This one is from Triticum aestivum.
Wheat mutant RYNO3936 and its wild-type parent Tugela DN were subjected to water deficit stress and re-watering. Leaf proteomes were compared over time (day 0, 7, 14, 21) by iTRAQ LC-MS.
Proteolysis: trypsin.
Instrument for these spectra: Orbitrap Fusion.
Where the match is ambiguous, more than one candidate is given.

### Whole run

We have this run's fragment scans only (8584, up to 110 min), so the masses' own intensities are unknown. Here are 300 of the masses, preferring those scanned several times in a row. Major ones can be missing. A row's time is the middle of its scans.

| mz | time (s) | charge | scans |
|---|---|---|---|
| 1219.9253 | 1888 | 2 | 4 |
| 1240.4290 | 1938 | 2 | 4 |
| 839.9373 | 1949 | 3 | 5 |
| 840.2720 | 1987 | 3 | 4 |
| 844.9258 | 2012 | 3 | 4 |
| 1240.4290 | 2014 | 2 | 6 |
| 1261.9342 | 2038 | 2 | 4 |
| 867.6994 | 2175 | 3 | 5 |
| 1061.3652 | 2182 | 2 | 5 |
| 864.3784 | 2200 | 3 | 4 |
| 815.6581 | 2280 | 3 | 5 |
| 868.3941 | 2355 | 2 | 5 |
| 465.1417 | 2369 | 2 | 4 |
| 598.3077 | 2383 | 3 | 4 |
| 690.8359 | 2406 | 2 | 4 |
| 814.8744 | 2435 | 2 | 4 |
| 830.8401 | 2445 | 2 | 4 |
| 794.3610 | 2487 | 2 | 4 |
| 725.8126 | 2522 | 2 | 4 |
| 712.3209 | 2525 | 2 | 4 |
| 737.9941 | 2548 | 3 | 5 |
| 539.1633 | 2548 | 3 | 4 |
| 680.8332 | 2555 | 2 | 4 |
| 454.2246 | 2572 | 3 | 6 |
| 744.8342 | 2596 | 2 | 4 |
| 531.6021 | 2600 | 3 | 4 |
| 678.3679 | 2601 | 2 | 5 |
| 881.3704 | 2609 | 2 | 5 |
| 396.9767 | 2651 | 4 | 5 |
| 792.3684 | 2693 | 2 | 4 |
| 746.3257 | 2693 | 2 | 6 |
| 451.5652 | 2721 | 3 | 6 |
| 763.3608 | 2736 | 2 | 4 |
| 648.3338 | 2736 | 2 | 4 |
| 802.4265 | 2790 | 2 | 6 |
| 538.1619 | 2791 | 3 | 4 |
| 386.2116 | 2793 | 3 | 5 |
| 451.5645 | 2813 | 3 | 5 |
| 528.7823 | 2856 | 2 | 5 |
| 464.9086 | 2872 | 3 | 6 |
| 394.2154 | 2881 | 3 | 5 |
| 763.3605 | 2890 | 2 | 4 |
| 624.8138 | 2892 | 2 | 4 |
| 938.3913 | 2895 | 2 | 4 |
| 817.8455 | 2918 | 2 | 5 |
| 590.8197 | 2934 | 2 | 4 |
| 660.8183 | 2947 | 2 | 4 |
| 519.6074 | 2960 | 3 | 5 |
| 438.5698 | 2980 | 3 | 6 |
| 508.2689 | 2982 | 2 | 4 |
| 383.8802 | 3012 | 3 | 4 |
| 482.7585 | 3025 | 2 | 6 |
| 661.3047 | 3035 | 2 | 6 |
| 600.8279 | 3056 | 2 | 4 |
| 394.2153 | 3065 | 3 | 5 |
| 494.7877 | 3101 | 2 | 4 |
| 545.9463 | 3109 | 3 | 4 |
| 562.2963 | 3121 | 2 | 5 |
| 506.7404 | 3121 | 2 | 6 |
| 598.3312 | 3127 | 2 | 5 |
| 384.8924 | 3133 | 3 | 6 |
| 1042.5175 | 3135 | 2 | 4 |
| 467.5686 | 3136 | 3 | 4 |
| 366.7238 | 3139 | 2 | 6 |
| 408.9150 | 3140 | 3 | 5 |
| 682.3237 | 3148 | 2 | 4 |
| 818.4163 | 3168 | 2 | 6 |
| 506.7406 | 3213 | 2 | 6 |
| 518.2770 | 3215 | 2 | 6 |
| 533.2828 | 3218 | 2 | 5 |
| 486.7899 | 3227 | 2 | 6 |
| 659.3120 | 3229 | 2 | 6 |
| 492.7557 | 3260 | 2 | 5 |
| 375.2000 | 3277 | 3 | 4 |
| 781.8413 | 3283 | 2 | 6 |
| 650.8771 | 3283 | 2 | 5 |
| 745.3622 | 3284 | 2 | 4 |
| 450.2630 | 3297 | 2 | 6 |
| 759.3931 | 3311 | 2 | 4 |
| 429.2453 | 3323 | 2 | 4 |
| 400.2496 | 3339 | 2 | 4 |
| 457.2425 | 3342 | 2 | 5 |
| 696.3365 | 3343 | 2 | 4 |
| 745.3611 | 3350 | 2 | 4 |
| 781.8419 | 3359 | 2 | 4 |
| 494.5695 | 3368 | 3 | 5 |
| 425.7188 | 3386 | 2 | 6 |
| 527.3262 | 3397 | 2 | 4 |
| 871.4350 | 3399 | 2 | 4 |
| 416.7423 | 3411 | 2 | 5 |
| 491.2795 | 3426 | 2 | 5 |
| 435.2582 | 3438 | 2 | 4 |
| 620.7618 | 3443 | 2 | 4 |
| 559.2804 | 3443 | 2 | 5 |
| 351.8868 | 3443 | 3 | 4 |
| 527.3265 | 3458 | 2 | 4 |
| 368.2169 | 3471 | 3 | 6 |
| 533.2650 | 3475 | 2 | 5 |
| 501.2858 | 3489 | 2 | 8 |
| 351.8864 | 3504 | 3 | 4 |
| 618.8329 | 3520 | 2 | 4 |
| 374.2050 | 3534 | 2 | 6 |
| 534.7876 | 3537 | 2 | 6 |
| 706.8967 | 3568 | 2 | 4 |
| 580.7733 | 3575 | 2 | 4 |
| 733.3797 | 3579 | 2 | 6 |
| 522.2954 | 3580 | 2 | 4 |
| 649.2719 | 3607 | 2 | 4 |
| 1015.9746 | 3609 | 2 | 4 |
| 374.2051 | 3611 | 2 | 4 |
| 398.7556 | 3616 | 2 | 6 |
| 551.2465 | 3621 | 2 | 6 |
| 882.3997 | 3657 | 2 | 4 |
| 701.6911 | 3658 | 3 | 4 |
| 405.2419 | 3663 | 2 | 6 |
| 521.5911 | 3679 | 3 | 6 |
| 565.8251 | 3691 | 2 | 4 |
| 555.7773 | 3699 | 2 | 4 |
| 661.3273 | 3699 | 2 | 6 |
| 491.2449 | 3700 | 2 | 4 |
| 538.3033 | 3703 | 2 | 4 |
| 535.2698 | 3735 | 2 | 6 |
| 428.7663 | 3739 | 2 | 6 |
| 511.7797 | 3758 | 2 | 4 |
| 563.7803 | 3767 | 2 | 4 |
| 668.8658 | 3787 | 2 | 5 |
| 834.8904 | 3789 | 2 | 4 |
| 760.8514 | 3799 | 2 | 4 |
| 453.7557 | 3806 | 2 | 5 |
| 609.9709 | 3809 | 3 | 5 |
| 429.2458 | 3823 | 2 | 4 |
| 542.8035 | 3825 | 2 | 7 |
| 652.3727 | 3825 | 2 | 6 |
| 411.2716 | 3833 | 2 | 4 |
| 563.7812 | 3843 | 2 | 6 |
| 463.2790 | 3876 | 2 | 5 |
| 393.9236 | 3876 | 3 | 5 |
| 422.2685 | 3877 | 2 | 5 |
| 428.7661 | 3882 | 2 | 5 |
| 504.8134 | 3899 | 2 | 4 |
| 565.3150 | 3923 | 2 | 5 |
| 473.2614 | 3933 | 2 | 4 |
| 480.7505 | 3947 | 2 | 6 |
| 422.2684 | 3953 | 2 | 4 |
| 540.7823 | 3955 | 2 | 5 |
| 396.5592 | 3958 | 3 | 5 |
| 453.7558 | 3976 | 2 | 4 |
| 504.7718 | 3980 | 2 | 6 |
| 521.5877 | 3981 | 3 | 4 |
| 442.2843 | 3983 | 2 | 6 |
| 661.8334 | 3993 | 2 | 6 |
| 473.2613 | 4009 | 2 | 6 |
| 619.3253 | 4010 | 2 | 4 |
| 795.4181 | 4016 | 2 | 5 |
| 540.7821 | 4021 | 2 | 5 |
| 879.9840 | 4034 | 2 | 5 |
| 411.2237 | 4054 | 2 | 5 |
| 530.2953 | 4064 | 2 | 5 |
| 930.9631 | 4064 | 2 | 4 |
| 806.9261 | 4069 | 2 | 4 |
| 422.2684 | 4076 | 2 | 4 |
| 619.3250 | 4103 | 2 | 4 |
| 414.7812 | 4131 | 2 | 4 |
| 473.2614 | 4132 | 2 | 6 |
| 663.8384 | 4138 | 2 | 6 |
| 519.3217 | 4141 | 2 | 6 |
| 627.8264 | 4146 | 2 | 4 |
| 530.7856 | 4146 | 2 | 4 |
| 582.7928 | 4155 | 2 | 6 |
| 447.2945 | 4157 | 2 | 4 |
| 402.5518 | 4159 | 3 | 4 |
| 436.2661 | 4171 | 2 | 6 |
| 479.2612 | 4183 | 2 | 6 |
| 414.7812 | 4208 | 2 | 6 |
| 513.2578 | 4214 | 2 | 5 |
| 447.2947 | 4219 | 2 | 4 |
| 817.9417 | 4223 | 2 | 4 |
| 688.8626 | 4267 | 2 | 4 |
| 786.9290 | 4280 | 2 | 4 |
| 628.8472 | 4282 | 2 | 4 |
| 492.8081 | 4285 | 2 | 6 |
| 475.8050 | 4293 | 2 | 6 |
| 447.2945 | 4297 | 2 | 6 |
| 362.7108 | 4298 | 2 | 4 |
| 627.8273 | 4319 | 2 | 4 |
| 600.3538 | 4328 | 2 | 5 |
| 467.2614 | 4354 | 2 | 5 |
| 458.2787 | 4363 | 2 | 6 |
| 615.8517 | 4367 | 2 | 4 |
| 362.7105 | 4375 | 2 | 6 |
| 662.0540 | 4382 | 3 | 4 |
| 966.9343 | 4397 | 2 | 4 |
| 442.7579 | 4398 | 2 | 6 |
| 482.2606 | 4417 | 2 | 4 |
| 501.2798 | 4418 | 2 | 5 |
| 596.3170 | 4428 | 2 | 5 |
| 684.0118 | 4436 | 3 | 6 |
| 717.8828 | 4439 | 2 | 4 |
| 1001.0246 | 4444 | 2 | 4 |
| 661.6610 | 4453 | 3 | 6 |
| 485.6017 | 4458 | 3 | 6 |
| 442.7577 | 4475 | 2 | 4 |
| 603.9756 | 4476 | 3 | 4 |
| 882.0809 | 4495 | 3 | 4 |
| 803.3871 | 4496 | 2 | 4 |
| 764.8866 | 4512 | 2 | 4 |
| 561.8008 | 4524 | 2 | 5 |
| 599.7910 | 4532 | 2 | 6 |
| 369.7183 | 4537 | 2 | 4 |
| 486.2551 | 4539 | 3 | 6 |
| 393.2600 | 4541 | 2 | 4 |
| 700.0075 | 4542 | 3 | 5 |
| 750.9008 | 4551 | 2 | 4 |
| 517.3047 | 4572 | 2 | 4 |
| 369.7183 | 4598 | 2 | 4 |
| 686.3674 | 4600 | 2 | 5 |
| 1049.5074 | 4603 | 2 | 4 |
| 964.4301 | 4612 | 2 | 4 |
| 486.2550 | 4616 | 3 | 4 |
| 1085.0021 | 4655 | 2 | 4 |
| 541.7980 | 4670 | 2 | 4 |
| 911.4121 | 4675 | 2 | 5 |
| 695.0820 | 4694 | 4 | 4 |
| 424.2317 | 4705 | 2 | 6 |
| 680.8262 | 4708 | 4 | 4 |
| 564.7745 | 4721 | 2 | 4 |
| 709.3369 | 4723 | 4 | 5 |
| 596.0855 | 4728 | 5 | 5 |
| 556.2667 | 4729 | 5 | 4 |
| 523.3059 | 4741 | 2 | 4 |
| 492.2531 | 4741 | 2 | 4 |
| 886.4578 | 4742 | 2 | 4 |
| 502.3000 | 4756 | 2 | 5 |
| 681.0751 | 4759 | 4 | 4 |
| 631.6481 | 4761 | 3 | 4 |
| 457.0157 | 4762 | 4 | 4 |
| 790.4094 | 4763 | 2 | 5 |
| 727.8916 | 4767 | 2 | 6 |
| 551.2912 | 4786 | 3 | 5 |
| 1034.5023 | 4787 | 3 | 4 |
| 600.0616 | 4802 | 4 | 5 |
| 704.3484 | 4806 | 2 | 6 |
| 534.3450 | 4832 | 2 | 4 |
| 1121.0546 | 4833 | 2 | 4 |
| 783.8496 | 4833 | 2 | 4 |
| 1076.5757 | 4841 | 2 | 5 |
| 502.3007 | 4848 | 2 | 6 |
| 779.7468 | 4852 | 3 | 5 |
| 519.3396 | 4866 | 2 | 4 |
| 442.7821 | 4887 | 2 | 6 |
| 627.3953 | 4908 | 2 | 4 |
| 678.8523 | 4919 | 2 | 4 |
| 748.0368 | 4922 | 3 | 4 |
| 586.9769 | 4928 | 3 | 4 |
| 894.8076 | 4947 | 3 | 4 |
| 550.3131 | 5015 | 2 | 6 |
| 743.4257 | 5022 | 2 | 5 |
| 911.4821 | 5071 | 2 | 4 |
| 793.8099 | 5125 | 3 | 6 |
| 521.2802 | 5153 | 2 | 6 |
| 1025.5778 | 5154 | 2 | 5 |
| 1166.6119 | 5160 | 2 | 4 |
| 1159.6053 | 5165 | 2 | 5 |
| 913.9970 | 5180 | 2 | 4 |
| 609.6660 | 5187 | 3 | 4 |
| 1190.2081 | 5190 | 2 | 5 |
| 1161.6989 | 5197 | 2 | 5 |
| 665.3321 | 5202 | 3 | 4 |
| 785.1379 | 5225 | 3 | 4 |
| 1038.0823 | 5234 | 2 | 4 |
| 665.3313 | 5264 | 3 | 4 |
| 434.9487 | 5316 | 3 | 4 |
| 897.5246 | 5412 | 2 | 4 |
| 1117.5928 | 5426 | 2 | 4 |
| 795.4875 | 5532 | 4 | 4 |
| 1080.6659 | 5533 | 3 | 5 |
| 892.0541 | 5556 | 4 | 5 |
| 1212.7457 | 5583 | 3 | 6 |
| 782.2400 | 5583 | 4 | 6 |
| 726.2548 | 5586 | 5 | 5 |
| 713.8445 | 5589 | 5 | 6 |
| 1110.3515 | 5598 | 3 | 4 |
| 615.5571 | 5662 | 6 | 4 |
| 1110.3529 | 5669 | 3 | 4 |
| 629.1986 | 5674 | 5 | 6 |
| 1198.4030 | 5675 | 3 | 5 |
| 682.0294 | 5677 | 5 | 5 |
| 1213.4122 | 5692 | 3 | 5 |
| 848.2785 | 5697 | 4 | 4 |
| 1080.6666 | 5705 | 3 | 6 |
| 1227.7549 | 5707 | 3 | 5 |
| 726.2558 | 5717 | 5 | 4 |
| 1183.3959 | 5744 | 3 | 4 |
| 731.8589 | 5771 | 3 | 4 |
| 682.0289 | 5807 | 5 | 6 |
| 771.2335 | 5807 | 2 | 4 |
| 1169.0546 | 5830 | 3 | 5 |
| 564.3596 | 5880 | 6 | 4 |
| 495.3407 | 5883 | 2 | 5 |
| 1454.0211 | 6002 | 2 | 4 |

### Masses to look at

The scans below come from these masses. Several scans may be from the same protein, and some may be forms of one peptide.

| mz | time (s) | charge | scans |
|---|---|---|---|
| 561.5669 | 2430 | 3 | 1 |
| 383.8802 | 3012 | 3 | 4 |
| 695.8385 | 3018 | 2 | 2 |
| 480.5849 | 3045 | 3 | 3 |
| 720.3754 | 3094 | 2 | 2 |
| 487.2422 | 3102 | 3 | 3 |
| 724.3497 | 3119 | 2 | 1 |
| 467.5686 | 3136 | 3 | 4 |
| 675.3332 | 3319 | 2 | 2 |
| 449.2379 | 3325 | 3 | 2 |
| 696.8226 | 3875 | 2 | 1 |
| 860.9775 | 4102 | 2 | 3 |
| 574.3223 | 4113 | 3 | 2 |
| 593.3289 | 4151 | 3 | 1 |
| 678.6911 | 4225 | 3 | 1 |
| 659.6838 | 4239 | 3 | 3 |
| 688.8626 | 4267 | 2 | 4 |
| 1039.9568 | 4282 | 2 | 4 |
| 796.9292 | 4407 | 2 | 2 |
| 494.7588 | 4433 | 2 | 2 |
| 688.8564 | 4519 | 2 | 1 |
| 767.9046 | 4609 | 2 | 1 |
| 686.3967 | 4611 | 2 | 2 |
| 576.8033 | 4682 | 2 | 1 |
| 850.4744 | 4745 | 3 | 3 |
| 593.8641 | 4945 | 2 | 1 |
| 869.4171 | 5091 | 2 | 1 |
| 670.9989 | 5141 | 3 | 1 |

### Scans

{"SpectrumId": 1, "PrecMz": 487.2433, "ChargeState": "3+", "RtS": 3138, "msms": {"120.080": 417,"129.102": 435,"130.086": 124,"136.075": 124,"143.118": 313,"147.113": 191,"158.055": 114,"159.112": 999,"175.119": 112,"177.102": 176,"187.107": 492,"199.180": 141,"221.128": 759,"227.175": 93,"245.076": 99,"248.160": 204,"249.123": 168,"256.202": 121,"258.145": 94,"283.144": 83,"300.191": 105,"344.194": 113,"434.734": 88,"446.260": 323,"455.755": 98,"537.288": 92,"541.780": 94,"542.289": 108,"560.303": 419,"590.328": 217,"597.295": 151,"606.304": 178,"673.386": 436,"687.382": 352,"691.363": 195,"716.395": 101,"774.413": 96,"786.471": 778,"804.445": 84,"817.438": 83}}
Peptide: TFEDVNHQLQTK (90%)
Source protein: ATP synthase subunit d, mitochondrial (CAMPLR22A2D_LOCUS2925, A0A9R1EUU0)
Interpreted peaks: 221.128 [a2], 129.102 [y1-H2O], 120.080 [immonium F], 248.160 [y2], 147.113 [y1], 606.304 [y10 2+], 249.123 [b2], 597.295 [y10-H2O 2+], 130.086 [y1-NH3], 541.780 [y9 2+], 434.734 [y7 2+]

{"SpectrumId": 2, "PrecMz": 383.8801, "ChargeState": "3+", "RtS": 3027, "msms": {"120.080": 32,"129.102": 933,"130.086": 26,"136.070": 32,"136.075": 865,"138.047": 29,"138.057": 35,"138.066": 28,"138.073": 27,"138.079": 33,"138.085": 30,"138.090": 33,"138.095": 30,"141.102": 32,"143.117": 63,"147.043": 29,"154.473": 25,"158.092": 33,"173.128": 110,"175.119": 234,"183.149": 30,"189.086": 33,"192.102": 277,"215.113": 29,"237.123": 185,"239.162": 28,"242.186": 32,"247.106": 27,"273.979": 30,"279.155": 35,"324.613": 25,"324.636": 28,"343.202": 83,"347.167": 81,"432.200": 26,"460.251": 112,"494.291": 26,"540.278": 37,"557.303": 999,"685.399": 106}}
Peptide: YTSLKPLGDR (99%)
Source protein: 20 kDa chaperonin, chloroplastic (LOC123157211, A0A1D6D1N1)
Interpreted peaks: 557.303 [y5], 136.075 [immonium Y], 175.119 [y1], 237.123 [a2], 460.251 [y4], 685.399 [y6], 343.202 [y6 2+], 347.167 [y3], 540.278 [y5-NH3], 279.155 [y5 2+], 189.086 [internal-TS], 158.092 [y1-NH3], 242.186 [internal-LK], 247.106 [b2-H2O]

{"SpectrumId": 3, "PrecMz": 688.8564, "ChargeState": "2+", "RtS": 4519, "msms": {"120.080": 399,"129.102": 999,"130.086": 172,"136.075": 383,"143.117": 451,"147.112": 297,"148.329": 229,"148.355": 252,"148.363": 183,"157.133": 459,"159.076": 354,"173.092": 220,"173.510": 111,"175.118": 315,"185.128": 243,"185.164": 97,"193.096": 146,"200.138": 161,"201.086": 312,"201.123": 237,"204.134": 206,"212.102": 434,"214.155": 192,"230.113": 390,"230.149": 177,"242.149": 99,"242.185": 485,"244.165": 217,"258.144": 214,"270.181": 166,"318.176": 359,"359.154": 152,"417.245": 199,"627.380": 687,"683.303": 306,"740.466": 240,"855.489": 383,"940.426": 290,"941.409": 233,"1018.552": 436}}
Peptide: ASAEYDLPLVGNK (99%)
Source protein: 2-Cys peroxiredoxin BAS1, chloroplastic (LOC123045423, A0A3B6C702)
Interpreted peaks: 129.102 [y1-H2O], 627.380 [y6], 1018.552 [y9], 212.102 [b3-H2O], 230.113 [b3], 855.489 [y8], 136.075 [immonium Y], 318.176 [y3], 159.076 [b2], 147.112 [y1], 740.466 [y7], 417.245 [y4], 130.086 [y1-NH3], 270.181 [internal-LVG], 359.154 [b4]

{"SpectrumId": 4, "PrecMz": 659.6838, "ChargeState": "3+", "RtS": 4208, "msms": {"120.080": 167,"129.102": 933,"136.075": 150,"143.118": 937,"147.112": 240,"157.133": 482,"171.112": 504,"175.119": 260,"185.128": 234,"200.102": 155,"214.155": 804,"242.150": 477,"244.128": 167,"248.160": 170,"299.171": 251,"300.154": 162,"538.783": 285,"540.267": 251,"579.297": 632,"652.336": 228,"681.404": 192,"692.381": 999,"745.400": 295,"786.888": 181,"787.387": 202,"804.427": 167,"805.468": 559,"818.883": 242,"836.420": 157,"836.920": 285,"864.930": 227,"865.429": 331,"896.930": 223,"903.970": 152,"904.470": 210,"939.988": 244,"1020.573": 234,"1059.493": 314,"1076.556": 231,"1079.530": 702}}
Peptide: VAEASDKTEAGLILTETTK (90%)
Source protein: 20 kDa chaperonin, chloroplastic (LOC123157211, A0A1D6D1N1)
Interpreted peaks: 692.381 [y6], 143.118 [a2], 129.102 [y1-H2O], 579.297 [y5], 805.468 [y7], 171.112 [b2], 242.150 [internal-AGL], 1059.493 [b11], 147.112 [y1], 904.470 [y17 2+ M+1], 248.160 [y2], 300.154 [b3], 903.970 [y17 2+]

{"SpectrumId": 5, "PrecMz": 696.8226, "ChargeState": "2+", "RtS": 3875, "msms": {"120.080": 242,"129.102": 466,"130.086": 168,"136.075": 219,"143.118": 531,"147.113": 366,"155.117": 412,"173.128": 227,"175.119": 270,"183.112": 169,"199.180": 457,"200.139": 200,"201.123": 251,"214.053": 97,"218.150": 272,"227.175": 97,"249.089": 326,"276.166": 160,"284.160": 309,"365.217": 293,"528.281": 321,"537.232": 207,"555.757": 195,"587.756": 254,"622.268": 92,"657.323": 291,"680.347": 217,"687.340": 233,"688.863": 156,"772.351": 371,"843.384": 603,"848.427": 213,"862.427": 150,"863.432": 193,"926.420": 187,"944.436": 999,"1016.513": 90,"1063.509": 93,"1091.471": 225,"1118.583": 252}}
Peptide: ISTM(ox)TADEYFAK (99%)
Source protein: ATP synthase subunit d, mitochondrial (CAMPLR22A2D_LOCUS2925, A0A9R1EUU0)
Interpreted peaks: 944.436 [y8], 843.384 [y7], 129.102 [y1-H2O], 772.351 [y6], 147.113 [y1], 249.089 [internal-TM(ox)], 528.281 [y4], 284.160 [b3-H2O], 365.217 [y3], 657.323 [y5], 218.150 [y2], 587.756 [y10-H2O 2+], 201.123 [b2], 120.080 [immonium F], 173.128 [a2], 1091.471 [y9], 136.075 [immonium Y], 537.232 [y9-H2O 2+], 200.139 [y2-H2O], 926.420 [y8-H2O], 183.112 [b2-H2O], 130.086 [y1-NH3]

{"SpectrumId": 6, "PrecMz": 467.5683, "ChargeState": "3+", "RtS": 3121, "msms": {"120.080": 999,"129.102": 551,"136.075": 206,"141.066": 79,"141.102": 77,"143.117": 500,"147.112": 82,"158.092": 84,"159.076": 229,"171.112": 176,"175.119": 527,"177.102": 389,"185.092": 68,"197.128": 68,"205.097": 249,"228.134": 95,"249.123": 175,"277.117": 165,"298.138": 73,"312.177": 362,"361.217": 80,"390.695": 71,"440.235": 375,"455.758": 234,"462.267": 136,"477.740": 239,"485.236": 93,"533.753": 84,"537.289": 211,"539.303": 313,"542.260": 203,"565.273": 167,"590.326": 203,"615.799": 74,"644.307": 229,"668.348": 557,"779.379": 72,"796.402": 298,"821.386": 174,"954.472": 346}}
Peptide: LGFEGTQEVQHR (99%)
Source protein: Small ribosomal subunit protein uS10 (LOC123088168, A0A3B6TJK6)
Interpreted peaks: 120.080 [immonium F], 668.348 [y5], 175.119 [y1], 143.117 [a2], 177.102 [internal-GF-CO], 440.235 [y3], 312.177 [y2], 954.472 [y8], 539.303 [y4], 796.402 [y6], 205.097 [internal-GF], 477.740 [y8 2+], 159.076 [internal-GT], 644.307 [y11 2+], 542.260 [y9 2+], 171.112 [b2], 249.123 [internal-FE-CO], 277.117 [internal-FE], 228.134 [internal-VQ], 485.236 [internal-QEVQ], 158.092 [y1-NH3], 533.753 [y9-NH3 2+], 141.066 [internal-GT-H2O], 615.799 [y10 2+], 779.379 [y6-NH3]

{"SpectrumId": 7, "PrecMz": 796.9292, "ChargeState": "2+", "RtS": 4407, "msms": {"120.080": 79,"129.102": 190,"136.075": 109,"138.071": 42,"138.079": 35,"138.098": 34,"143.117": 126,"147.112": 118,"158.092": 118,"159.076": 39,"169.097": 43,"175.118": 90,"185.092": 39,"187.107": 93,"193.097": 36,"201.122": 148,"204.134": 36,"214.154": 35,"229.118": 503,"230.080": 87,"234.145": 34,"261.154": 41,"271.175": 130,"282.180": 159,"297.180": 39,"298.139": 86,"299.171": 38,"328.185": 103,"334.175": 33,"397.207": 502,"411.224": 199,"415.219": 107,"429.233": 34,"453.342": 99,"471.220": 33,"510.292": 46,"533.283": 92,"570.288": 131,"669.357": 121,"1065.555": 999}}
Peptide: VEVSIPTGSQVVYSK (99%)
Source protein: 20 kDa chaperonin, chloroplastic (LOC123157211, A0A1D6D1N1)
Interpreted peaks: 1065.555 [y10], 229.118 [b2], 397.207 [y3], 129.102 [y1-H2O], 201.122 [a2], 570.288 [internal-PTGSQV], 147.112 [y1], 136.075 [immonium Y], 415.219 [b4], 328.185 [b3], 187.107 [internal-VS], 533.283 [y10 2+], 510.292 [b5-H2O], 169.097 [internal-VS-H2O], 159.076 [internal-TG], 234.145 [y2], 429.233 [internal-EVSI], 471.220 [internal-PTGSQ]

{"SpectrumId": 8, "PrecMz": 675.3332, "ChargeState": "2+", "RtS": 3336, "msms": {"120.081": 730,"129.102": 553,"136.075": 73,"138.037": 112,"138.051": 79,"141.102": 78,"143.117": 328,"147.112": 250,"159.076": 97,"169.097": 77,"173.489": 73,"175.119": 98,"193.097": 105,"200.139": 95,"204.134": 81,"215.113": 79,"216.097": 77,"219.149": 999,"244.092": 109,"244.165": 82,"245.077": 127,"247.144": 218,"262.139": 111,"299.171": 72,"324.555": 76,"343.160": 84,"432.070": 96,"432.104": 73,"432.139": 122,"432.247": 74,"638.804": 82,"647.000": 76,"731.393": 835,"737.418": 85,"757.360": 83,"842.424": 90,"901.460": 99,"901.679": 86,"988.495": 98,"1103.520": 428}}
Peptide: FVDEQPTTGLDK (99%)
Source protein: Photosystem II 22 kDa protein, chloroplastic (CFC21_048930, A0A9R1K2T9)
Interpreted peaks: 219.149 [a2], 731.393 [y7], 120.081 [immonium F], 129.102 [y1-H2O], 1103.520 [y10], 147.112 [y1], 247.144 [b2], 245.077 [internal-DE], 262.139 [y2], 988.495 [y9], 159.076 [internal-TG], 842.424 [y8-NH3], 432.247 [y4]

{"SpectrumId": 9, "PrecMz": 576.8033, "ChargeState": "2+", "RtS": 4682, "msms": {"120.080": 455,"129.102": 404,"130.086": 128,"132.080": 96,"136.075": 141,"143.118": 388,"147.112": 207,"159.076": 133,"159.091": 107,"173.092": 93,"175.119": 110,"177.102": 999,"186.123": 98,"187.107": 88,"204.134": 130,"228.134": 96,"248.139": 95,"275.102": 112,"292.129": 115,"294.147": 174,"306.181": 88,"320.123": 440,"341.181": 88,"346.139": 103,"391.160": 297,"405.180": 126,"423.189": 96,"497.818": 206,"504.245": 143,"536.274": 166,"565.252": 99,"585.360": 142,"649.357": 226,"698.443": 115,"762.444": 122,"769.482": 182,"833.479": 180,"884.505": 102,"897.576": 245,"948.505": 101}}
Peptide: (cam)-FDALLIEM(ox)K (90%)
Source protein: ATP synthase subunit d, mitochondrial (CAMPLR22A2D_LOCUS2925, A0A9R1EUU0)
Interpreted peaks: 177.102 [a1], 120.080 [immonium F], 320.123 [b2], 129.102 [y1-H2O], 391.160 [b3], 649.357 [y5], 147.112 [y1], 769.482 [y7-CH4SO], 833.479 [y7], 294.147 [y2], 536.274 [y4], 504.245 [b4], 585.360 [y5-CH4SO], 130.086 [y1-NH3], 405.180 [y3-H2O], 762.444 [y6], 698.443 [y6-CH4SO], 292.129 [a2], 884.505 [y8-CH4SO], 948.505 [y8], 423.189 [y3]

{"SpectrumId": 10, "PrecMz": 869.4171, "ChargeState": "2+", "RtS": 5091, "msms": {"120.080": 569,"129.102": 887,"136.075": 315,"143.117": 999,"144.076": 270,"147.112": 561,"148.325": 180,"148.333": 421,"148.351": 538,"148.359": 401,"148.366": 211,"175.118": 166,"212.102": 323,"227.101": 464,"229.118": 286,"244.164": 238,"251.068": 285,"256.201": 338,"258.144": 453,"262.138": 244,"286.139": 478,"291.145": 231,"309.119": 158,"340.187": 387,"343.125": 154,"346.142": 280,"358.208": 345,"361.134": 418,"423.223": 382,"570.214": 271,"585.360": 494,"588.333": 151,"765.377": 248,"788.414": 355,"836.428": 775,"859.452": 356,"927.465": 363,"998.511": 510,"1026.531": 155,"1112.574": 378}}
Peptide: STDVEM(ox)TVAEAIDAAAK (70%)
Source protein: MBD domain-containing protein (LOC123110207, A0A3B6LFQ3), if the peptide is right
Interpreted peaks: 129.102 [y1-H2O], 147.112 [y1], 859.452 [y9], 788.414 [y8], 588.333 [y6]

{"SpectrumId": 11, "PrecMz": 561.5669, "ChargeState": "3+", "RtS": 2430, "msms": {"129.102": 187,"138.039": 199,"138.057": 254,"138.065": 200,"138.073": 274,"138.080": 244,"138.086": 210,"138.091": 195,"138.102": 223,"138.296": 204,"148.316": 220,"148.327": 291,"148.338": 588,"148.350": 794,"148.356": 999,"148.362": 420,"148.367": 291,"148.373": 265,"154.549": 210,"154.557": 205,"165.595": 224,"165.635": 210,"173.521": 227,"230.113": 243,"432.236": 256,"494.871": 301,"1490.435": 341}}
Peptide: no reliable match

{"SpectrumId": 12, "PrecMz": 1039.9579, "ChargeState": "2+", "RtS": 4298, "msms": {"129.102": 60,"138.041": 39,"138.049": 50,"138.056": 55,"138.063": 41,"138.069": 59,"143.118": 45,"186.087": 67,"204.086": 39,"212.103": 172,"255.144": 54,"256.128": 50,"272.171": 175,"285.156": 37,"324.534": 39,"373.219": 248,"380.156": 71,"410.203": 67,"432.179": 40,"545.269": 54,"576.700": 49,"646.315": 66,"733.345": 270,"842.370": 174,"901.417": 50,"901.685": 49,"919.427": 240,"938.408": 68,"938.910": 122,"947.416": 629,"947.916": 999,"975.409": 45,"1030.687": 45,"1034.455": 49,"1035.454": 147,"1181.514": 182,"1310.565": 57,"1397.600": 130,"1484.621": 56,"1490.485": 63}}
Peptide: ANPGGPTSSEFDWSTGDTPR (99%)
Source protein: MBD domain-containing protein (LOC123110207, A0A3B6LFQ3)
Interpreted peaks: 947.916 [y18 2+ M+1], 947.416 [y18 2+], 733.345 [y7], 373.219 [y3], 919.427 [y8], 1181.514 [y10], 272.171 [y2], 212.103 [internal-NP], 1397.600 [y12], 938.910 [y18-NH3 2+], 380.156 [b5-NH3], 938.408 [y18-H2O 2+], 186.087 [b2], 410.203 [internal-PGGPT], 646.315 [y6], 1310.565 [y11], 1484.621 [y13], 255.144 [a3], 545.269 [y5], 901.417 [y8-H2O], 256.128 [internal-GPT], 1034.455 [y9]

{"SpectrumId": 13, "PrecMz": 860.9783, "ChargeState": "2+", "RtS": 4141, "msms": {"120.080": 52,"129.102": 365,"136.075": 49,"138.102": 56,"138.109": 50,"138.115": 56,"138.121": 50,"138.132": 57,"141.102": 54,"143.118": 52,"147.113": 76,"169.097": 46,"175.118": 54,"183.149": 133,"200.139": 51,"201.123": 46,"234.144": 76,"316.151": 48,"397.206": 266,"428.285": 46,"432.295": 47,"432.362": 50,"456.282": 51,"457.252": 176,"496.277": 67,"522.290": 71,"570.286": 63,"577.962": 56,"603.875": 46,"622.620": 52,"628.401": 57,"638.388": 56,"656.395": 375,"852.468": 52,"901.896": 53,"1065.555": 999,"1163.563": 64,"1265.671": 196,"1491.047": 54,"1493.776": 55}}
Compared with scan 7, the neutral mass is about 128.10 Da heavier. Shared peaks include that scan's y1, y2, y3 and y10. Shifted by that mass: that scan's b3 to 456.282 (b4 here).
Peptide: KVEVSIPTGSQVVYSK (90%)
Source protein: 20 kDa chaperonin, chloroplastic (LOC123157211, A0A1D6D1N1)
Interpreted peaks: 1065.555 [y10], 656.395 [b6], 129.102 [y1-H2O], 397.206 [y3], 1265.671 [y12], 234.144 [y2], 147.113 [y1], 496.277 [y4], 570.286 [internal-PTGSQV], 628.401 [a6], 638.388 [b6-H2O], 1493.776 [y14], 852.468 [precursor-NH3 2+], 456.282 [b4], 136.075 [immonium Y], 316.151 [internal-EVS], 201.123 [internal-SI], 428.285 [a4]

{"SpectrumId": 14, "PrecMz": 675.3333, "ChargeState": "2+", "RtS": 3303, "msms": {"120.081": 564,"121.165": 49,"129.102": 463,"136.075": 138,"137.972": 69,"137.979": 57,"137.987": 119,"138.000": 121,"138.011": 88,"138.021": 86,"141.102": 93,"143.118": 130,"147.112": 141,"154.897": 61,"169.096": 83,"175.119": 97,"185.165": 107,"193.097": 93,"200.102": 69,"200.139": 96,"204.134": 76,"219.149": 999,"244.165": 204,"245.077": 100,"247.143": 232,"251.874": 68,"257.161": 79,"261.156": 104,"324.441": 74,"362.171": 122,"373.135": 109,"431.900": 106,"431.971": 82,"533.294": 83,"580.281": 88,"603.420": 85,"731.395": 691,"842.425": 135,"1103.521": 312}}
Same precursor as scan 8. Shared peaks include scan 8's b2, y1, y7 and y10.
Peptide: FVDEQPTTGLDK (90%)
Source protein: Photosystem II 22 kDa protein, chloroplastic (CFC21_048930, A0A9R1K2T9)
Interpreted peaks: 219.149 [a2], 731.395 [y7], 120.081 [immonium F], 129.102 [y1-H2O], 1103.521 [y10], 247.143 [b2], 147.112 [y1], 842.425 [y8-NH3], 362.171 [b3], 373.135 [internal-DEQ], 245.077 [internal-DE], 533.294 [y5]

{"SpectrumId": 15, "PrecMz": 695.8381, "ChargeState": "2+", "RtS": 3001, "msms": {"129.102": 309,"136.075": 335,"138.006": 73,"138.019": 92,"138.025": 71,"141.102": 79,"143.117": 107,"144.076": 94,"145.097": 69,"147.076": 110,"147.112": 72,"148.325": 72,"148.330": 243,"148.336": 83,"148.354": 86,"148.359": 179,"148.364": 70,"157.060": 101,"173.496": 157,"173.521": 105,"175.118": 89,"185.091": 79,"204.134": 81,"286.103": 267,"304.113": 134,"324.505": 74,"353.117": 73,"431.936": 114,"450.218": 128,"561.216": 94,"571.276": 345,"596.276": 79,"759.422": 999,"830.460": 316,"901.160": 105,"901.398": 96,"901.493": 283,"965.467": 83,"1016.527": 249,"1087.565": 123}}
Peptide: SSEADAAPLVSSEK (99%)
Source protein: a variant or close relative of MBD domain-containing protein (LOC123110207, A0A3B6LFQ3)
Interpreted peaks: 759.422 [y7], 830.460 [y8], 129.102 [y1-H2O], 901.493 [y9], 286.103 [b3-H2O], 1016.527 [y10], 304.113 [b3], 450.218 [y4], 1087.565 [y11], 147.076 [a2], 157.060 [b2-H2O], 561.216 [b6], 147.112 [y1]

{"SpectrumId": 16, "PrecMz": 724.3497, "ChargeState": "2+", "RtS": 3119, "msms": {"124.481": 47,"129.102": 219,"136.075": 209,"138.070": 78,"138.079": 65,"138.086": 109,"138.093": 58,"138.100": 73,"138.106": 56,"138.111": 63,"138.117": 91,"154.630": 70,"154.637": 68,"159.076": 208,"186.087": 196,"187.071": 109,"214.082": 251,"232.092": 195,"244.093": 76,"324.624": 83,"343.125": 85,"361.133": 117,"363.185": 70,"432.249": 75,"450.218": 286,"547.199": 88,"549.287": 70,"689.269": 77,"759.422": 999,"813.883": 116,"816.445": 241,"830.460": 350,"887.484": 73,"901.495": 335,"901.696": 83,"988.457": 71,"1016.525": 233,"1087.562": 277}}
Against scan 15, this peptide measures about 57.02 Da heavier. The peaks in common include scan 15's y4, y7, y8, y9, y10 and y11. Shifted by that mass: scan 15's b3 to 361.133.
Peptide: (cam)-SSEADAAPLVSSEK (70%)
Source protein: a variant or close relative of MBD domain-containing protein (LOC123110207, A0A3B6LFQ3), if the peptide is right
Interpreted peaks: 759.422 [y7], 830.460 [y8], 901.495 [y9], 450.218 [y4], 1087.562 [y11], 214.082 [b2-H2O], 1016.525 [y10], 129.102 [y1-H2O], 159.076 [internal-AD-CO], 232.092 [b2], 361.133 [b3], 187.071 [internal-AD], 547.199 [b5], 343.125 [b3-H2O], 689.269 [b7], 363.185 [y3], 549.287 [y5]

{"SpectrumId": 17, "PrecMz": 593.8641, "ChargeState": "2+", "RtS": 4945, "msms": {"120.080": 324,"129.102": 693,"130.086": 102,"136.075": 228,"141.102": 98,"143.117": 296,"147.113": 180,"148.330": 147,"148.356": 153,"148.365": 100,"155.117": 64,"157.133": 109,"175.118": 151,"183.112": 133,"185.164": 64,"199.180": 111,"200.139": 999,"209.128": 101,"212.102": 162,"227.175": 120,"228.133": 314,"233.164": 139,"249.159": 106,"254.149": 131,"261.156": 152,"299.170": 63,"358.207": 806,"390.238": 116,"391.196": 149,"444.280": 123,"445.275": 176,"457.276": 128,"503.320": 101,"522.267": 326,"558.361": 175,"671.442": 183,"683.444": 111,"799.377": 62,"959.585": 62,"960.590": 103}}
Peptide: NIYLILVPNK (99%)
Source protein: Translation initiation factor IF-3 (LOC123145886, A0A3B6QM15)
Interpreted peaks: 200.139 [a2], 358.207 [y3], 129.102 [y1-H2O], 228.133 [b2], 136.075 [immonium Y], 147.113 [y1], 212.102 [internal-PN], 261.156 [y2], 391.196 [b3], 457.276 [y4], 227.175 [internal-LI], 390.238 [internal-IYL], 199.180 [internal-LI-CO], 683.444 [y6], 130.086 [y1-NH3], 503.320 [internal-IYLI], 959.585 [y8]

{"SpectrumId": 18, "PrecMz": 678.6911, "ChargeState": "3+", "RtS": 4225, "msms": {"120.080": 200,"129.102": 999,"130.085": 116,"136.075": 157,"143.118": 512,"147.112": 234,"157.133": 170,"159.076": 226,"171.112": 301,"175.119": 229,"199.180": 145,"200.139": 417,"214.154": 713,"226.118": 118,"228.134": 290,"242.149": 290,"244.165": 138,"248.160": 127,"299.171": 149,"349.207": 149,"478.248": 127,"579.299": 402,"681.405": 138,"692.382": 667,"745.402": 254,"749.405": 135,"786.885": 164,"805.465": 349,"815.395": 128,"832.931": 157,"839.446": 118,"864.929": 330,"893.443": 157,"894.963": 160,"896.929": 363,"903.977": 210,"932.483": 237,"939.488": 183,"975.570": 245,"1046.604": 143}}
Relative to scan 4, this peptide measures about 57.02 Da heavier. Recurring here: scan 4's y1, y2, y5, y6, y7 and y17 2+. Shifted by that mass: scan 4's b2 to 228.134.
Peptide: (cam)-VAEASDKTEAGLILTETTK (80%) / VAE(cam)ASDKTEAGLILTETTK (5%)
The site of the modification is ambiguous.
Source protein: 20 kDa chaperonin, chloroplastic (LOC123157211, A0A1D6D1N1)
Interpreted peaks (best match): 129.102 [a1], 692.382 [y6], 143.118 [internal-GL-CO], 200.139 [a2], 579.299 [y5], 805.465 [y7], 171.112 [internal-GL], 228.134 [b2], 242.149 [internal-AGL], 975.570 [y9], 147.112 [y1], 159.076 [internal-AS], 903.977 [y17 2+], 939.488 [y18 2+], 894.963 [y17-H2O 2+], 349.207 [y3], 1046.604 [y10], 478.248 [y4], 248.160 [y2], 839.446 [y16 2+], 130.085 [y1-NH3]

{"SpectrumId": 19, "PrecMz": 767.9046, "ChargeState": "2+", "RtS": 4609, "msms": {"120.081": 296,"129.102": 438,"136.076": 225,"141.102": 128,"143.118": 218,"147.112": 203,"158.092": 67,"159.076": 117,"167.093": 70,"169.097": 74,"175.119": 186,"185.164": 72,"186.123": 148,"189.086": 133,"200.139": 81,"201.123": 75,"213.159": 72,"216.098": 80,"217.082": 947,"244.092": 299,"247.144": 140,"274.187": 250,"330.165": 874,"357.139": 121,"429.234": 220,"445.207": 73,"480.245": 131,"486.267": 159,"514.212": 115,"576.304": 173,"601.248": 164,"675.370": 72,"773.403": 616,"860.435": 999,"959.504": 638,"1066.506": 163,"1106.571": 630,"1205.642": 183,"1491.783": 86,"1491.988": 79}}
Peptide: SEIVFVSPTGEEIK (99%)
Source protein: MBD domain-containing protein (LOC123110207, A0A3B6LFQ3)
Interpreted peaks: 860.435 [y8], 217.082 [b2], 330.165 [b3], 959.504 [y9], 1106.571 [y10], 773.403 [y7], 129.102 [y1-H2O], 120.081 [immonium F], 429.234 [b4], 147.112 [y1], 1205.642 [y11], 576.304 [b5], 247.144 [internal-VF], 189.086 [a2], 159.076 [internal-TG], 514.212 [internal-PTGEE], 675.370 [b6], 213.159 [internal-IV], 185.164 [internal-IV-CO]

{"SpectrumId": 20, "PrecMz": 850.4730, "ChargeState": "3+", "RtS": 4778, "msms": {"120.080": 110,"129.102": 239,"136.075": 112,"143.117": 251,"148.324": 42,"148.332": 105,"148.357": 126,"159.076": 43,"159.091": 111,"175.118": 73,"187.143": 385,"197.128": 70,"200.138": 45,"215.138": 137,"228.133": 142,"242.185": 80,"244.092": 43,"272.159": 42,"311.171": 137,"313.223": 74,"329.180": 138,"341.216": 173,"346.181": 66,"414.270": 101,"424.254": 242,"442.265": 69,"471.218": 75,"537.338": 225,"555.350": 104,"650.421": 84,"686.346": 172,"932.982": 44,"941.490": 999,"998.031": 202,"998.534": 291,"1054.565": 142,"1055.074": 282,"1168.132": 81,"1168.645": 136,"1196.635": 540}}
Peptide: TIGGILLPSSAQSKPQGGEIVAVGGGR (90%)
Source protein: 20 kDa chaperonin, chloroplastic (LOC123157211, A0A1D6D1N1)
Interpreted peaks: 941.490 [y20 2+], 1196.635 [y13], 187.143 [a2], 998.534 [y21 2+ M+1], 1055.074 [y22 2+ M+1], 424.254 [b5-H2O], 537.338 [b6-H2O], 998.031 [y21 2+], 341.216 [internal-IGGI], 1054.565 [y22 2+], 228.133 [internal-IGG], 329.180 [b4], 215.138 [b2], 311.171 [b4-H2O], 555.350 [b6], 414.270 [a5], 650.421 [b7-H2O], 1168.132 [y25 2+], 471.218 [internal-PSSAQ], 175.118 [y1], 197.128 [b2-H2O], 442.265 [b5], 346.181 [y4], 932.982 [y20-NH3 2+], 159.076 [internal-SA], 244.092 [internal-GGE], 272.159 [b3]

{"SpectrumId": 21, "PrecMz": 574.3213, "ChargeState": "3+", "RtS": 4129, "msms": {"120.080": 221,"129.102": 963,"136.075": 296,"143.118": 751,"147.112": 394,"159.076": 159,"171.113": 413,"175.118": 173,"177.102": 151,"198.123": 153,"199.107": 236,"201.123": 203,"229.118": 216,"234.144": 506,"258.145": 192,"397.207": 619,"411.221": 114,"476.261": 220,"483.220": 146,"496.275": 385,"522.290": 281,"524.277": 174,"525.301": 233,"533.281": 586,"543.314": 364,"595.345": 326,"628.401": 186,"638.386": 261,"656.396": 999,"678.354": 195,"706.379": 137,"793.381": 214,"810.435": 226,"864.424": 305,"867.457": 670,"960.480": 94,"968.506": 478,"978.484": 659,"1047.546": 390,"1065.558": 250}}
The same neutral mass as scan 13, at another charge and at about the same time. Recurring here: scan 13's b6, y1, y2, y3, y4 and y10.
Peptide: KVEVSIPTGSQVVYSK (99%)
Source protein: 20 kDa chaperonin, chloroplastic (LOC123157211, A0A1D6D1N1)
Interpreted peaks: 656.396 [b6], 129.102 [y1-H2O], 867.457 [y8], 397.207 [y3], 533.281 [y10 2+], 234.144 [y2], 968.506 [y9], 147.112 [y1], 1047.546 [y10-H2O], 496.275 [y4], 543.314 [b5], 595.345 [y5], 136.075 [immonium Y], 638.386 [b6-H2O], 1065.558 [y10], 199.107 [y3 2+], 525.301 [b5-H2O], 810.435 [y7], 229.118 [internal-VE], 201.123 [internal-SI], 628.401 [a6], 524.277 [y10-H2O 2+], 159.076 [internal-TG], 706.379 [y6-NH3]

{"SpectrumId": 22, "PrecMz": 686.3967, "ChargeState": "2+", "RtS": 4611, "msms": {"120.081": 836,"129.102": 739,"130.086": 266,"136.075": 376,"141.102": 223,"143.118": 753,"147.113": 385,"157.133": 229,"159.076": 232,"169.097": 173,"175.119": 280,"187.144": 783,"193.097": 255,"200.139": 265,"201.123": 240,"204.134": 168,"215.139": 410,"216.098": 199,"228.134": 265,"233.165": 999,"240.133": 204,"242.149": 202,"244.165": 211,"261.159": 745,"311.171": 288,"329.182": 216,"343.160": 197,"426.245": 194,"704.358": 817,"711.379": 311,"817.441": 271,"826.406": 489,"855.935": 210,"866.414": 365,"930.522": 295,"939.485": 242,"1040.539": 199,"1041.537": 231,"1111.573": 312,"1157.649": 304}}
Peptide: TIGGILLPSSAQSK (90%)
Source protein: 20 kDa chaperonin, chloroplastic (LOC123157211, A0A1D6D1N1)
Interpreted peaks: 704.358 [y7], 187.144 [a2], 129.102 [y1-H2O], 215.139 [b2], 147.113 [y1], 1157.649 [y12], 930.522 [y9], 311.171 [b4-H2O], 817.441 [y8], 130.086 [y1-NH3], 228.134 [internal-IGG], 329.182 [b4], 244.165 [a3], 343.160 [internal-PSSA]

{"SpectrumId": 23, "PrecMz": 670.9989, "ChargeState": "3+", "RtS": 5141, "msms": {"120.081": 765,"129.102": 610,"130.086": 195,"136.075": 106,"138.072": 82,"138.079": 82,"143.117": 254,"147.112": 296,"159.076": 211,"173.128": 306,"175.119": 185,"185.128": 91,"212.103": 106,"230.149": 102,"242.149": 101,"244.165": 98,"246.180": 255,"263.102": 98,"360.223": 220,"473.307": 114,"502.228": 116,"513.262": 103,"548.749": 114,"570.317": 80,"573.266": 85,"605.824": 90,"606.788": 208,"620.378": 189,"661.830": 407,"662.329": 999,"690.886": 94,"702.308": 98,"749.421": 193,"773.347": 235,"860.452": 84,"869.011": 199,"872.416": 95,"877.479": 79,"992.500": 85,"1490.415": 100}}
Peptide: APDFAAEAVFDQEFINVK (99%)
Source protein: 2-Cys peroxiredoxin BAS1, chloroplastic (LOC123045423, A0A3B6C702)
Interpreted peaks: 120.081 [immonium F], 129.102 [y1-H2O], 147.112 [y1], 246.180 [y2], 773.347 [b8], 360.223 [y3], 130.086 [y1-NH3], 749.421 [y6], 620.378 [y5], 502.228 [b5], 473.307 [y4], 702.308 [b7], 872.416 [b9], 992.500 [y8], 573.266 [b6], 860.452 [y7-NH3], 877.479 [y7]

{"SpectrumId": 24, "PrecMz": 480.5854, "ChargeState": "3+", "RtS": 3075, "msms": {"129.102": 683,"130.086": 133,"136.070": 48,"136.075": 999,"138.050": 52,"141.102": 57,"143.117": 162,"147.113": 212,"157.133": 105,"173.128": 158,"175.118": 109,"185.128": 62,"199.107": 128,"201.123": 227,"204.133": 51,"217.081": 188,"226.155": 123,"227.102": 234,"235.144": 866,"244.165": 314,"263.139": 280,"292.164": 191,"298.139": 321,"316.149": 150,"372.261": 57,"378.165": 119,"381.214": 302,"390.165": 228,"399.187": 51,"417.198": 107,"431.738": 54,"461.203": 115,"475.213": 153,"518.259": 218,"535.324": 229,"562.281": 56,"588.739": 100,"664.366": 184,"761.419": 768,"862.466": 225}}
Peptide: YVDTVTPEYKPK (99%)
Source protein: ATP synthase subunit d, mitochondrial (CAMPLR22A2D_LOCUS2925, A0A9R1EUU0)
Interpreted peaks: 136.075 [immonium Y], 235.144 [a2], 761.419 [y6], 129.102 [y1-H2O], 298.139 [internal-VDT-H2O], 244.165 [y2], 381.214 [y6 2+], 263.139 [b2], 227.102 [internal-PE], 535.324 [y4], 390.165 [internal-PEY], 201.123 [internal-TV], 862.466 [y7], 518.259 [internal-PEYK], 147.113 [y1], 292.164 [internal-YK], 217.081 [internal-DT], 664.366 [y5], 173.128 [internal-TV-CO], 316.149 [internal-VDT], 130.086 [y1-NH3], 199.107 [internal-TP], 226.155 [y2-H2O], 378.165 [b3], 461.203 [b4-H2O], 417.198 [internal-DTVT], 372.261 [y3], 431.738 [y7 2+]

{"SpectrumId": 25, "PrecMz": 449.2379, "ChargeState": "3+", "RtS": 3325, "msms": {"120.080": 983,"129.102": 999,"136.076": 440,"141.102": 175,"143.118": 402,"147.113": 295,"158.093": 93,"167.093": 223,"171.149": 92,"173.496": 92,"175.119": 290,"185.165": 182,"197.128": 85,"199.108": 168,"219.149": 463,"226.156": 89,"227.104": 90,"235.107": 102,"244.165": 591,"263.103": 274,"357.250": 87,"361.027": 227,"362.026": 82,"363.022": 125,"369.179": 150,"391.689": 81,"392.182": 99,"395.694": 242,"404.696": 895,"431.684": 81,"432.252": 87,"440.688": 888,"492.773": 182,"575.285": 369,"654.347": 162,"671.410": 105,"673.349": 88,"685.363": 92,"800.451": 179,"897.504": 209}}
Peptide: VFDSPEGEKIPK (98%)
Source protein: MBD domain-containing protein (LOC123110207, A0A3B6LFQ3)
Interpreted peaks: 129.102 [y1-H2O], 120.080 [immonium F], 244.165 [y2], 219.149 [a2], 147.113 [y1], 897.504 [y8], 492.773 [y9 2+], 800.451 [y7], 654.347 [internal-PEGEKI], 671.410 [y6], 226.156 [y2-H2O], 673.349 [precursor 2+], 357.250 [y3]

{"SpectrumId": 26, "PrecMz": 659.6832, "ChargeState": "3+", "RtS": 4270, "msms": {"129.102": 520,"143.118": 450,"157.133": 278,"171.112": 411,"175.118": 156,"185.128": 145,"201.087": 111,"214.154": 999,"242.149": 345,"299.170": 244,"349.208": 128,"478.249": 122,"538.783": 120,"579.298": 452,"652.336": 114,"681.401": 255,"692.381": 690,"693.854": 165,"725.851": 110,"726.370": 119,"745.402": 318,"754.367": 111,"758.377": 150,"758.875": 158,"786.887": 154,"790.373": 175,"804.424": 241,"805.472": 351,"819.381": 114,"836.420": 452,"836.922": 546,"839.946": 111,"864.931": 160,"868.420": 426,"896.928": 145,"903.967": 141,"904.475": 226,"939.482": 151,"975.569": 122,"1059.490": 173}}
Same precursor as scan 4. Recurring here: that scan's b2, b11, y5, y6, y7 and y17 2+.
Peptide: VAEASDKTEAGLILTETTK (98%)
Source protein: 20 kDa chaperonin, chloroplastic (LOC123157211, A0A1D6D1N1)
Interpreted peaks: 692.381 [y6], 129.102 [y1-H2O], 579.298 [y5], 143.118 [a2], 171.112 [b2], 805.472 [y7], 242.149 [internal-AGL], 904.475 [y17 2+ M+1], 1059.490 [b11], 939.482 [y18 2+], 903.967 [y17 2+], 349.208 [y3], 478.249 [y4], 975.569 [y9]

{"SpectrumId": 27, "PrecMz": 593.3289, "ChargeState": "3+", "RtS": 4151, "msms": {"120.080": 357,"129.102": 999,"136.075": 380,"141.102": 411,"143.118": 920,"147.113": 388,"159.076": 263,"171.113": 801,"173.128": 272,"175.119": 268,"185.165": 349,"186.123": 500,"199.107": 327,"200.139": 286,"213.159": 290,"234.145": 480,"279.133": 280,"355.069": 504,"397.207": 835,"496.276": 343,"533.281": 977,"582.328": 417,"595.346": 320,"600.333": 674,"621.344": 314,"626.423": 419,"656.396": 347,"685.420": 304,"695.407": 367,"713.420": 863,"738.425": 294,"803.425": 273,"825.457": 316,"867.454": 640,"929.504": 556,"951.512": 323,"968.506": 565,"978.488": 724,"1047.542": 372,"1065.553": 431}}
Against scan 21, the neutral mass is about 57.02 Da heavier. Shared peaks include scan 21's y3, y3 2+, y4, y5, y8, y9, y10 and y10 2+. Moved by the same mass: that scan's b5 to 600.333, b6 to 713.420.
Peptide: (cam)-KVEVSIPTGSQVVYSK (65%)
Source protein: 20 kDa chaperonin, chloroplastic (LOC123157211, A0A1D6D1N1), if the peptide is right
Interpreted peaks: 129.102 [y1-H2O], 533.281 [y10 2+], 713.420 [b6], 397.207 [y3], 600.333 [b5], 867.454 [y8], 968.506 [y9], 186.123 [b1], 234.145 [y2], 1065.553 [y10], 582.328 [b5-H2O], 147.113 [y1], 136.075 [immonium Y], 1047.542 [y10-H2O], 695.407 [b6-H2O], 496.276 [y4], 199.107 [y3 2+], 951.512 [b9-NH3], 595.346 [y5], 685.420 [a6], 159.076 [internal-TG]

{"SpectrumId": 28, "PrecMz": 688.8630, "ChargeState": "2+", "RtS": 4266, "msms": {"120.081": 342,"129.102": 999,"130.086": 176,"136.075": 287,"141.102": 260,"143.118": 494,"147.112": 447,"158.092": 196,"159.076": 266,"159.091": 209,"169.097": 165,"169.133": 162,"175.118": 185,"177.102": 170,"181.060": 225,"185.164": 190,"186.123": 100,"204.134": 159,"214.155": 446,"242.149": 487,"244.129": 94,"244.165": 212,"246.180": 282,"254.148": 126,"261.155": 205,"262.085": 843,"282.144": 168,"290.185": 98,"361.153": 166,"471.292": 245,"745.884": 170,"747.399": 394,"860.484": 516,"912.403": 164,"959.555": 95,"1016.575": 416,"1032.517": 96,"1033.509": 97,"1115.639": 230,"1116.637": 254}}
Peptide: NM(ox)VGVISVSEAVR (99%)
Source protein: Translation initiation factor IF-3 (LOC123145886, A0A3B6QM15)
Interpreted peaks: 262.085 [b2], 860.484 [y8], 1016.575 [y10], 747.399 [y7], 1116.637 [y11 M+1], 1115.639 [y11], 158.092 [y1-NH3], 175.118 [y1], 361.153 [b3], 1032.517 [b10], 959.555 [y9]

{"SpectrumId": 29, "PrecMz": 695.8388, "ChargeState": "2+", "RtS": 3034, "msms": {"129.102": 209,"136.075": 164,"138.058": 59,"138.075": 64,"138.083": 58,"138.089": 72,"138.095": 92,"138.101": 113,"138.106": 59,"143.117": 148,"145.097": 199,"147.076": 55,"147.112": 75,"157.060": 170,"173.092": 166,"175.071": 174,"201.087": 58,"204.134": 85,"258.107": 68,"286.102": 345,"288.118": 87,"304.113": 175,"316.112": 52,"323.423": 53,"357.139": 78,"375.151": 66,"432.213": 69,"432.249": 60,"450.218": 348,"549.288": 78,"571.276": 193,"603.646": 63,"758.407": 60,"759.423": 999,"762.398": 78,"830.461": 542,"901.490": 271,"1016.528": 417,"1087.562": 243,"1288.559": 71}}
The same precursor as scan 15. The peaks in common include that scan's b3, y1, y4, y7, y8, y9, y10 and y11.
Peptide: SSEADAAPLVSSEK (99%)
Source protein: a variant or close relative of MBD domain-containing protein (LOC123110207, A0A3B6LFQ3)
Interpreted peaks: 759.423 [y7], 830.461 [y8], 1016.528 [y10], 450.218 [y4], 286.102 [b3-H2O], 901.490 [y9], 1087.562 [y11], 129.102 [y1-H2O], 304.113 [b3], 175.071 [b2], 157.060 [b2-H2O], 173.092 [internal-EA-CO], 288.118 [internal-SEA], 549.288 [y5], 357.139 [b4-H2O], 147.112 [y1], 432.213 [y4-H2O], 258.107 [internal-ADA], 375.151 [b4], 201.087 [internal-EA], 147.076 [a2], 316.112 [internal-EAD]

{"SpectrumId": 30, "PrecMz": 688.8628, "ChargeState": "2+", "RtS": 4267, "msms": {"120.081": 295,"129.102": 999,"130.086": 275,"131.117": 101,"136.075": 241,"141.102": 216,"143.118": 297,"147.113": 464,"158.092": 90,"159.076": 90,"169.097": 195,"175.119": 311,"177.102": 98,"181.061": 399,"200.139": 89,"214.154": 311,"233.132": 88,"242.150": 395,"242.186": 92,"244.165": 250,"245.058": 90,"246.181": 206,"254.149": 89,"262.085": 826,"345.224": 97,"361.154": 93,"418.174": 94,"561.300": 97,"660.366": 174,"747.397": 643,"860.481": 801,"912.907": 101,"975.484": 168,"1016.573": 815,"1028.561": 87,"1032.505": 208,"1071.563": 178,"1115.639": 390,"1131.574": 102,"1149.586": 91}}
Same precursor as scan 28 and at about the same time. The peaks in common include scan 28's b2, b3, b10, y1, y7, y8, y10 and y11.
Peptide: NM(ox)VGVISVSEAVR (99%)
Source protein: Translation initiation factor IF-3 (LOC123145886, A0A3B6QM15)
Interpreted peaks: 262.085 [b2], 1016.573 [y10], 860.481 [y8], 747.397 [y7], 1115.639 [y11], 175.119 [y1], 1032.505 [b10], 660.366 [y6], 345.224 [y3], 561.300 [y5], 418.174 [b4], 361.154 [b3], 245.058 [b2-NH3], 158.092 [y1-NH3]

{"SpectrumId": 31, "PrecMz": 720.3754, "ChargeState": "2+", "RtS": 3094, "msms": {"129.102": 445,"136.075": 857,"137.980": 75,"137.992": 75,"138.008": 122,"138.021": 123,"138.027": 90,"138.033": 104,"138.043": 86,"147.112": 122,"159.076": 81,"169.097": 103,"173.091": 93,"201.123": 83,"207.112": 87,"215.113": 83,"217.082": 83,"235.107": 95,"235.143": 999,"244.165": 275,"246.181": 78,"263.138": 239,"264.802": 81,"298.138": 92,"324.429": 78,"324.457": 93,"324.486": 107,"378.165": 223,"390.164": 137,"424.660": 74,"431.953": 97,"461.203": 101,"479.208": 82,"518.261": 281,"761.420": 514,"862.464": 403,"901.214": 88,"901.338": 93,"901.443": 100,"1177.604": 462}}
The same neutral mass as scan 24, at another charge and at about the same time. Shared peaks include scan 24's b2, b3, y1, y2, y6 and y7.
Peptide: YVDTVTPEYKPK (99%)
Source protein: ATP synthase subunit d, mitochondrial (CAMPLR22A2D_LOCUS2925, A0A9R1EUU0)
Interpreted peaks: 235.143 [a2], 136.075 [immonium Y], 761.420 [y6], 1177.604 [y10], 129.102 [y1-H2O], 862.464 [y7], 518.261 [internal-PEYK], 244.165 [y2], 263.138 [b2], 378.165 [b3], 390.164 [internal-PEY], 147.112 [y1], 461.203 [b4-H2O], 217.082 [internal-DT], 201.123 [internal-TV], 479.208 [b4]

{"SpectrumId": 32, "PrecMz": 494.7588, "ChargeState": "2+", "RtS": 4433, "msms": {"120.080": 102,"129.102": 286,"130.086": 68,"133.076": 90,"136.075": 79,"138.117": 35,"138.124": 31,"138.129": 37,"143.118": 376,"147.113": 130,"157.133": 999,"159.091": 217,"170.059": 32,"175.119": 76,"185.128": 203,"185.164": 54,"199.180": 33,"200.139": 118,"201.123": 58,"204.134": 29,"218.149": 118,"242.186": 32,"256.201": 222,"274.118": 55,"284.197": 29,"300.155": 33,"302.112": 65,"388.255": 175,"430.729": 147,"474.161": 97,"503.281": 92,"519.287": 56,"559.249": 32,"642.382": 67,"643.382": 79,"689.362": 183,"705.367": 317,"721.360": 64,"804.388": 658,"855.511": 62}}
Peptide: AIDWDGLAK (99%)
Source protein: ATP synthase subunit d, mitochondrial (CAMPLR22A2D_LOCUS2925, A0A9R1EUU0)
Interpreted peaks: 157.133 [a2], 804.388 [y7], 129.102 [y1-H2O], 159.091 [immonium W], 185.128 [b2], 689.362 [y6], 388.255 [y4], 147.113 [y1], 200.139 [y2-H2O], 218.149 [y2], 474.161 [internal-DWDG], 503.281 [y5], 130.086 [y1-NH3], 302.112 [internal-DW], 201.123 [y2-NH3], 274.118 [internal-DW-CO], 300.155 [b3]

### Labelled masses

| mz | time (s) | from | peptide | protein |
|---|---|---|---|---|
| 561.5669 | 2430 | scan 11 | unknown | - |
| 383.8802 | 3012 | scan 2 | YTSLKPLGDR | 20 kDa chaperonin, chloroplastic (A0A1D6D1N1) |
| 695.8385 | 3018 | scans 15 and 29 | SSEADAAPLVSSEK | a variant or close relative of MBD domain-containing protein (A0A3B6LFQ3) |
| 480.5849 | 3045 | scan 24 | YVDTVTPEYKPK | ATP synthase subunit d, mitochondrial (A0A9R1EUU0) |
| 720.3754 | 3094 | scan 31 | YVDTVTPEYKPK | ATP synthase subunit d, mitochondrial (A0A9R1EUU0) |
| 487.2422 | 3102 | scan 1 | TFEDVNHQLQTK | ATP synthase subunit d, mitochondrial (A0A9R1EUU0) |
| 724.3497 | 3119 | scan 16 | (cam)-SSEADAAPLVSSEK (uncertain) | a variant or close relative of MBD domain-containing protein (A0A3B6LFQ3), if the peptide is right |
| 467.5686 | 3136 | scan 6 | LGFEGTQEVQHR | Small ribosomal subunit protein uS10 (A0A3B6TJK6) |
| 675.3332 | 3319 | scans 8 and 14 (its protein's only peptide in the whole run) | FVDEQPTTGLDK | Photosystem II 22 kDa protein, chloroplastic (A0A9R1K2T9) (rests on one peptide) |
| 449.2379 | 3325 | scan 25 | VFDSPEGEKIPK | MBD domain-containing protein (A0A3B6LFQ3) |
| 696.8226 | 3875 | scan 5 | ISTM(ox)TADEYFAK | ATP synthase subunit d, mitochondrial (A0A9R1EUU0) |
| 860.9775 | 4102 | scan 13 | KVEVSIPTGSQVVYSK | 20 kDa chaperonin, chloroplastic (A0A1D6D1N1) |
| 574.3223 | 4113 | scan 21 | KVEVSIPTGSQVVYSK | 20 kDa chaperonin, chloroplastic (A0A1D6D1N1) |
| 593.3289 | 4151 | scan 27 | (cam)-KVEVSIPTGSQVVYSK (uncertain) | 20 kDa chaperonin, chloroplastic (A0A1D6D1N1), if the peptide is right |
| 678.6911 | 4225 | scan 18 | (cam)-VAEASDKTEAGLILTETTK (site uncertain) | 20 kDa chaperonin, chloroplastic (A0A1D6D1N1) |
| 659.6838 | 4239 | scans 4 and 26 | VAEASDKTEAGLILTETTK | 20 kDa chaperonin, chloroplastic (A0A1D6D1N1) |
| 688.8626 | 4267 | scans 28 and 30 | NM(ox)VGVISVSEAVR | Translation initiation factor IF-3 (A0A3B6QM15) |
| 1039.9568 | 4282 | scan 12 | ANPGGPTSSEFDWSTGDTPR | MBD domain-containing protein (A0A3B6LFQ3) |
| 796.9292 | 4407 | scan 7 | VEVSIPTGSQVVYSK | 20 kDa chaperonin, chloroplastic (A0A1D6D1N1) |
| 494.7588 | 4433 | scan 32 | AIDWDGLAK | ATP synthase subunit d, mitochondrial (A0A9R1EUU0) |
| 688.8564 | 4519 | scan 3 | ASAEYDLPLVGNK | 2-Cys peroxiredoxin BAS1, chloroplastic (A0A3B6C702) |
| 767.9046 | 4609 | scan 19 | SEIVFVSPTGEEIK | MBD domain-containing protein (A0A3B6LFQ3) |
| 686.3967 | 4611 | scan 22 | TIGGILLPSSAQSK | 20 kDa chaperonin, chloroplastic (A0A1D6D1N1) |
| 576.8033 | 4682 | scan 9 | (cam)-FDALLIEM(ox)K | ATP synthase subunit d, mitochondrial (A0A9R1EUU0) |
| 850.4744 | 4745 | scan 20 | TIGGILLPSSAQSKPQGGEIVAVGGGR | 20 kDa chaperonin, chloroplastic (A0A1D6D1N1) |
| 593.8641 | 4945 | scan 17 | NIYLILVPNK | Translation initiation factor IF-3 (A0A3B6QM15) |
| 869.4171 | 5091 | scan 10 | STDVEM(ox)TVAEAIDAAAK (uncertain) | MBD domain-containing protein (A0A3B6LFQ3), if the peptide is right |
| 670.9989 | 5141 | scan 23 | APDFAAEAVFDQEFINVK | 2-Cys peroxiredoxin BAS1, chloroplastic (A0A3B6C702) |

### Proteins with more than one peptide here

- Scans 1, 5, 9, 24, 31 and 32: 5 peptides of ATP synthase subunit d, mitochondrial (CAMPLR22A2D_LOCUS2925, A0A9R1EUU0). These scans cover residues 17-25, 42-53, 90-110 and 137-148 of its 167 residues.
- Scans 2, 4, 7, 13, 18, 20, 21, 22 and 26: 6 peptides of 20 kDa chaperonin, chloroplastic (LOC123157211, A0A1D6D1N1). These scans cover residues 53-62, 74-100, 106-121 and 165-183 of its 247 residues. Scan 27 may belong here too.
- Scans 3 and 23: 2 peptides of 2-Cys peroxiredoxin BAS1, chloroplastic (LOC123045423, A0A3B6C702). These scans cover residues 62-92 of its 262 residues.
- Scans 12, 15, 19, 25 and 29: 4 peptides of MBD domain-containing protein (LOC123110207, A0A3B6LFQ3) or of its close relatives. Scans 10 and 16 may belong here too.
- Scans 17, 28 and 30: 2 peptides of Translation initiation factor IF-3 (LOC123145886, A0A3B6QM15). These scans cover residues 103-115 and 243-252 of its 333 residues.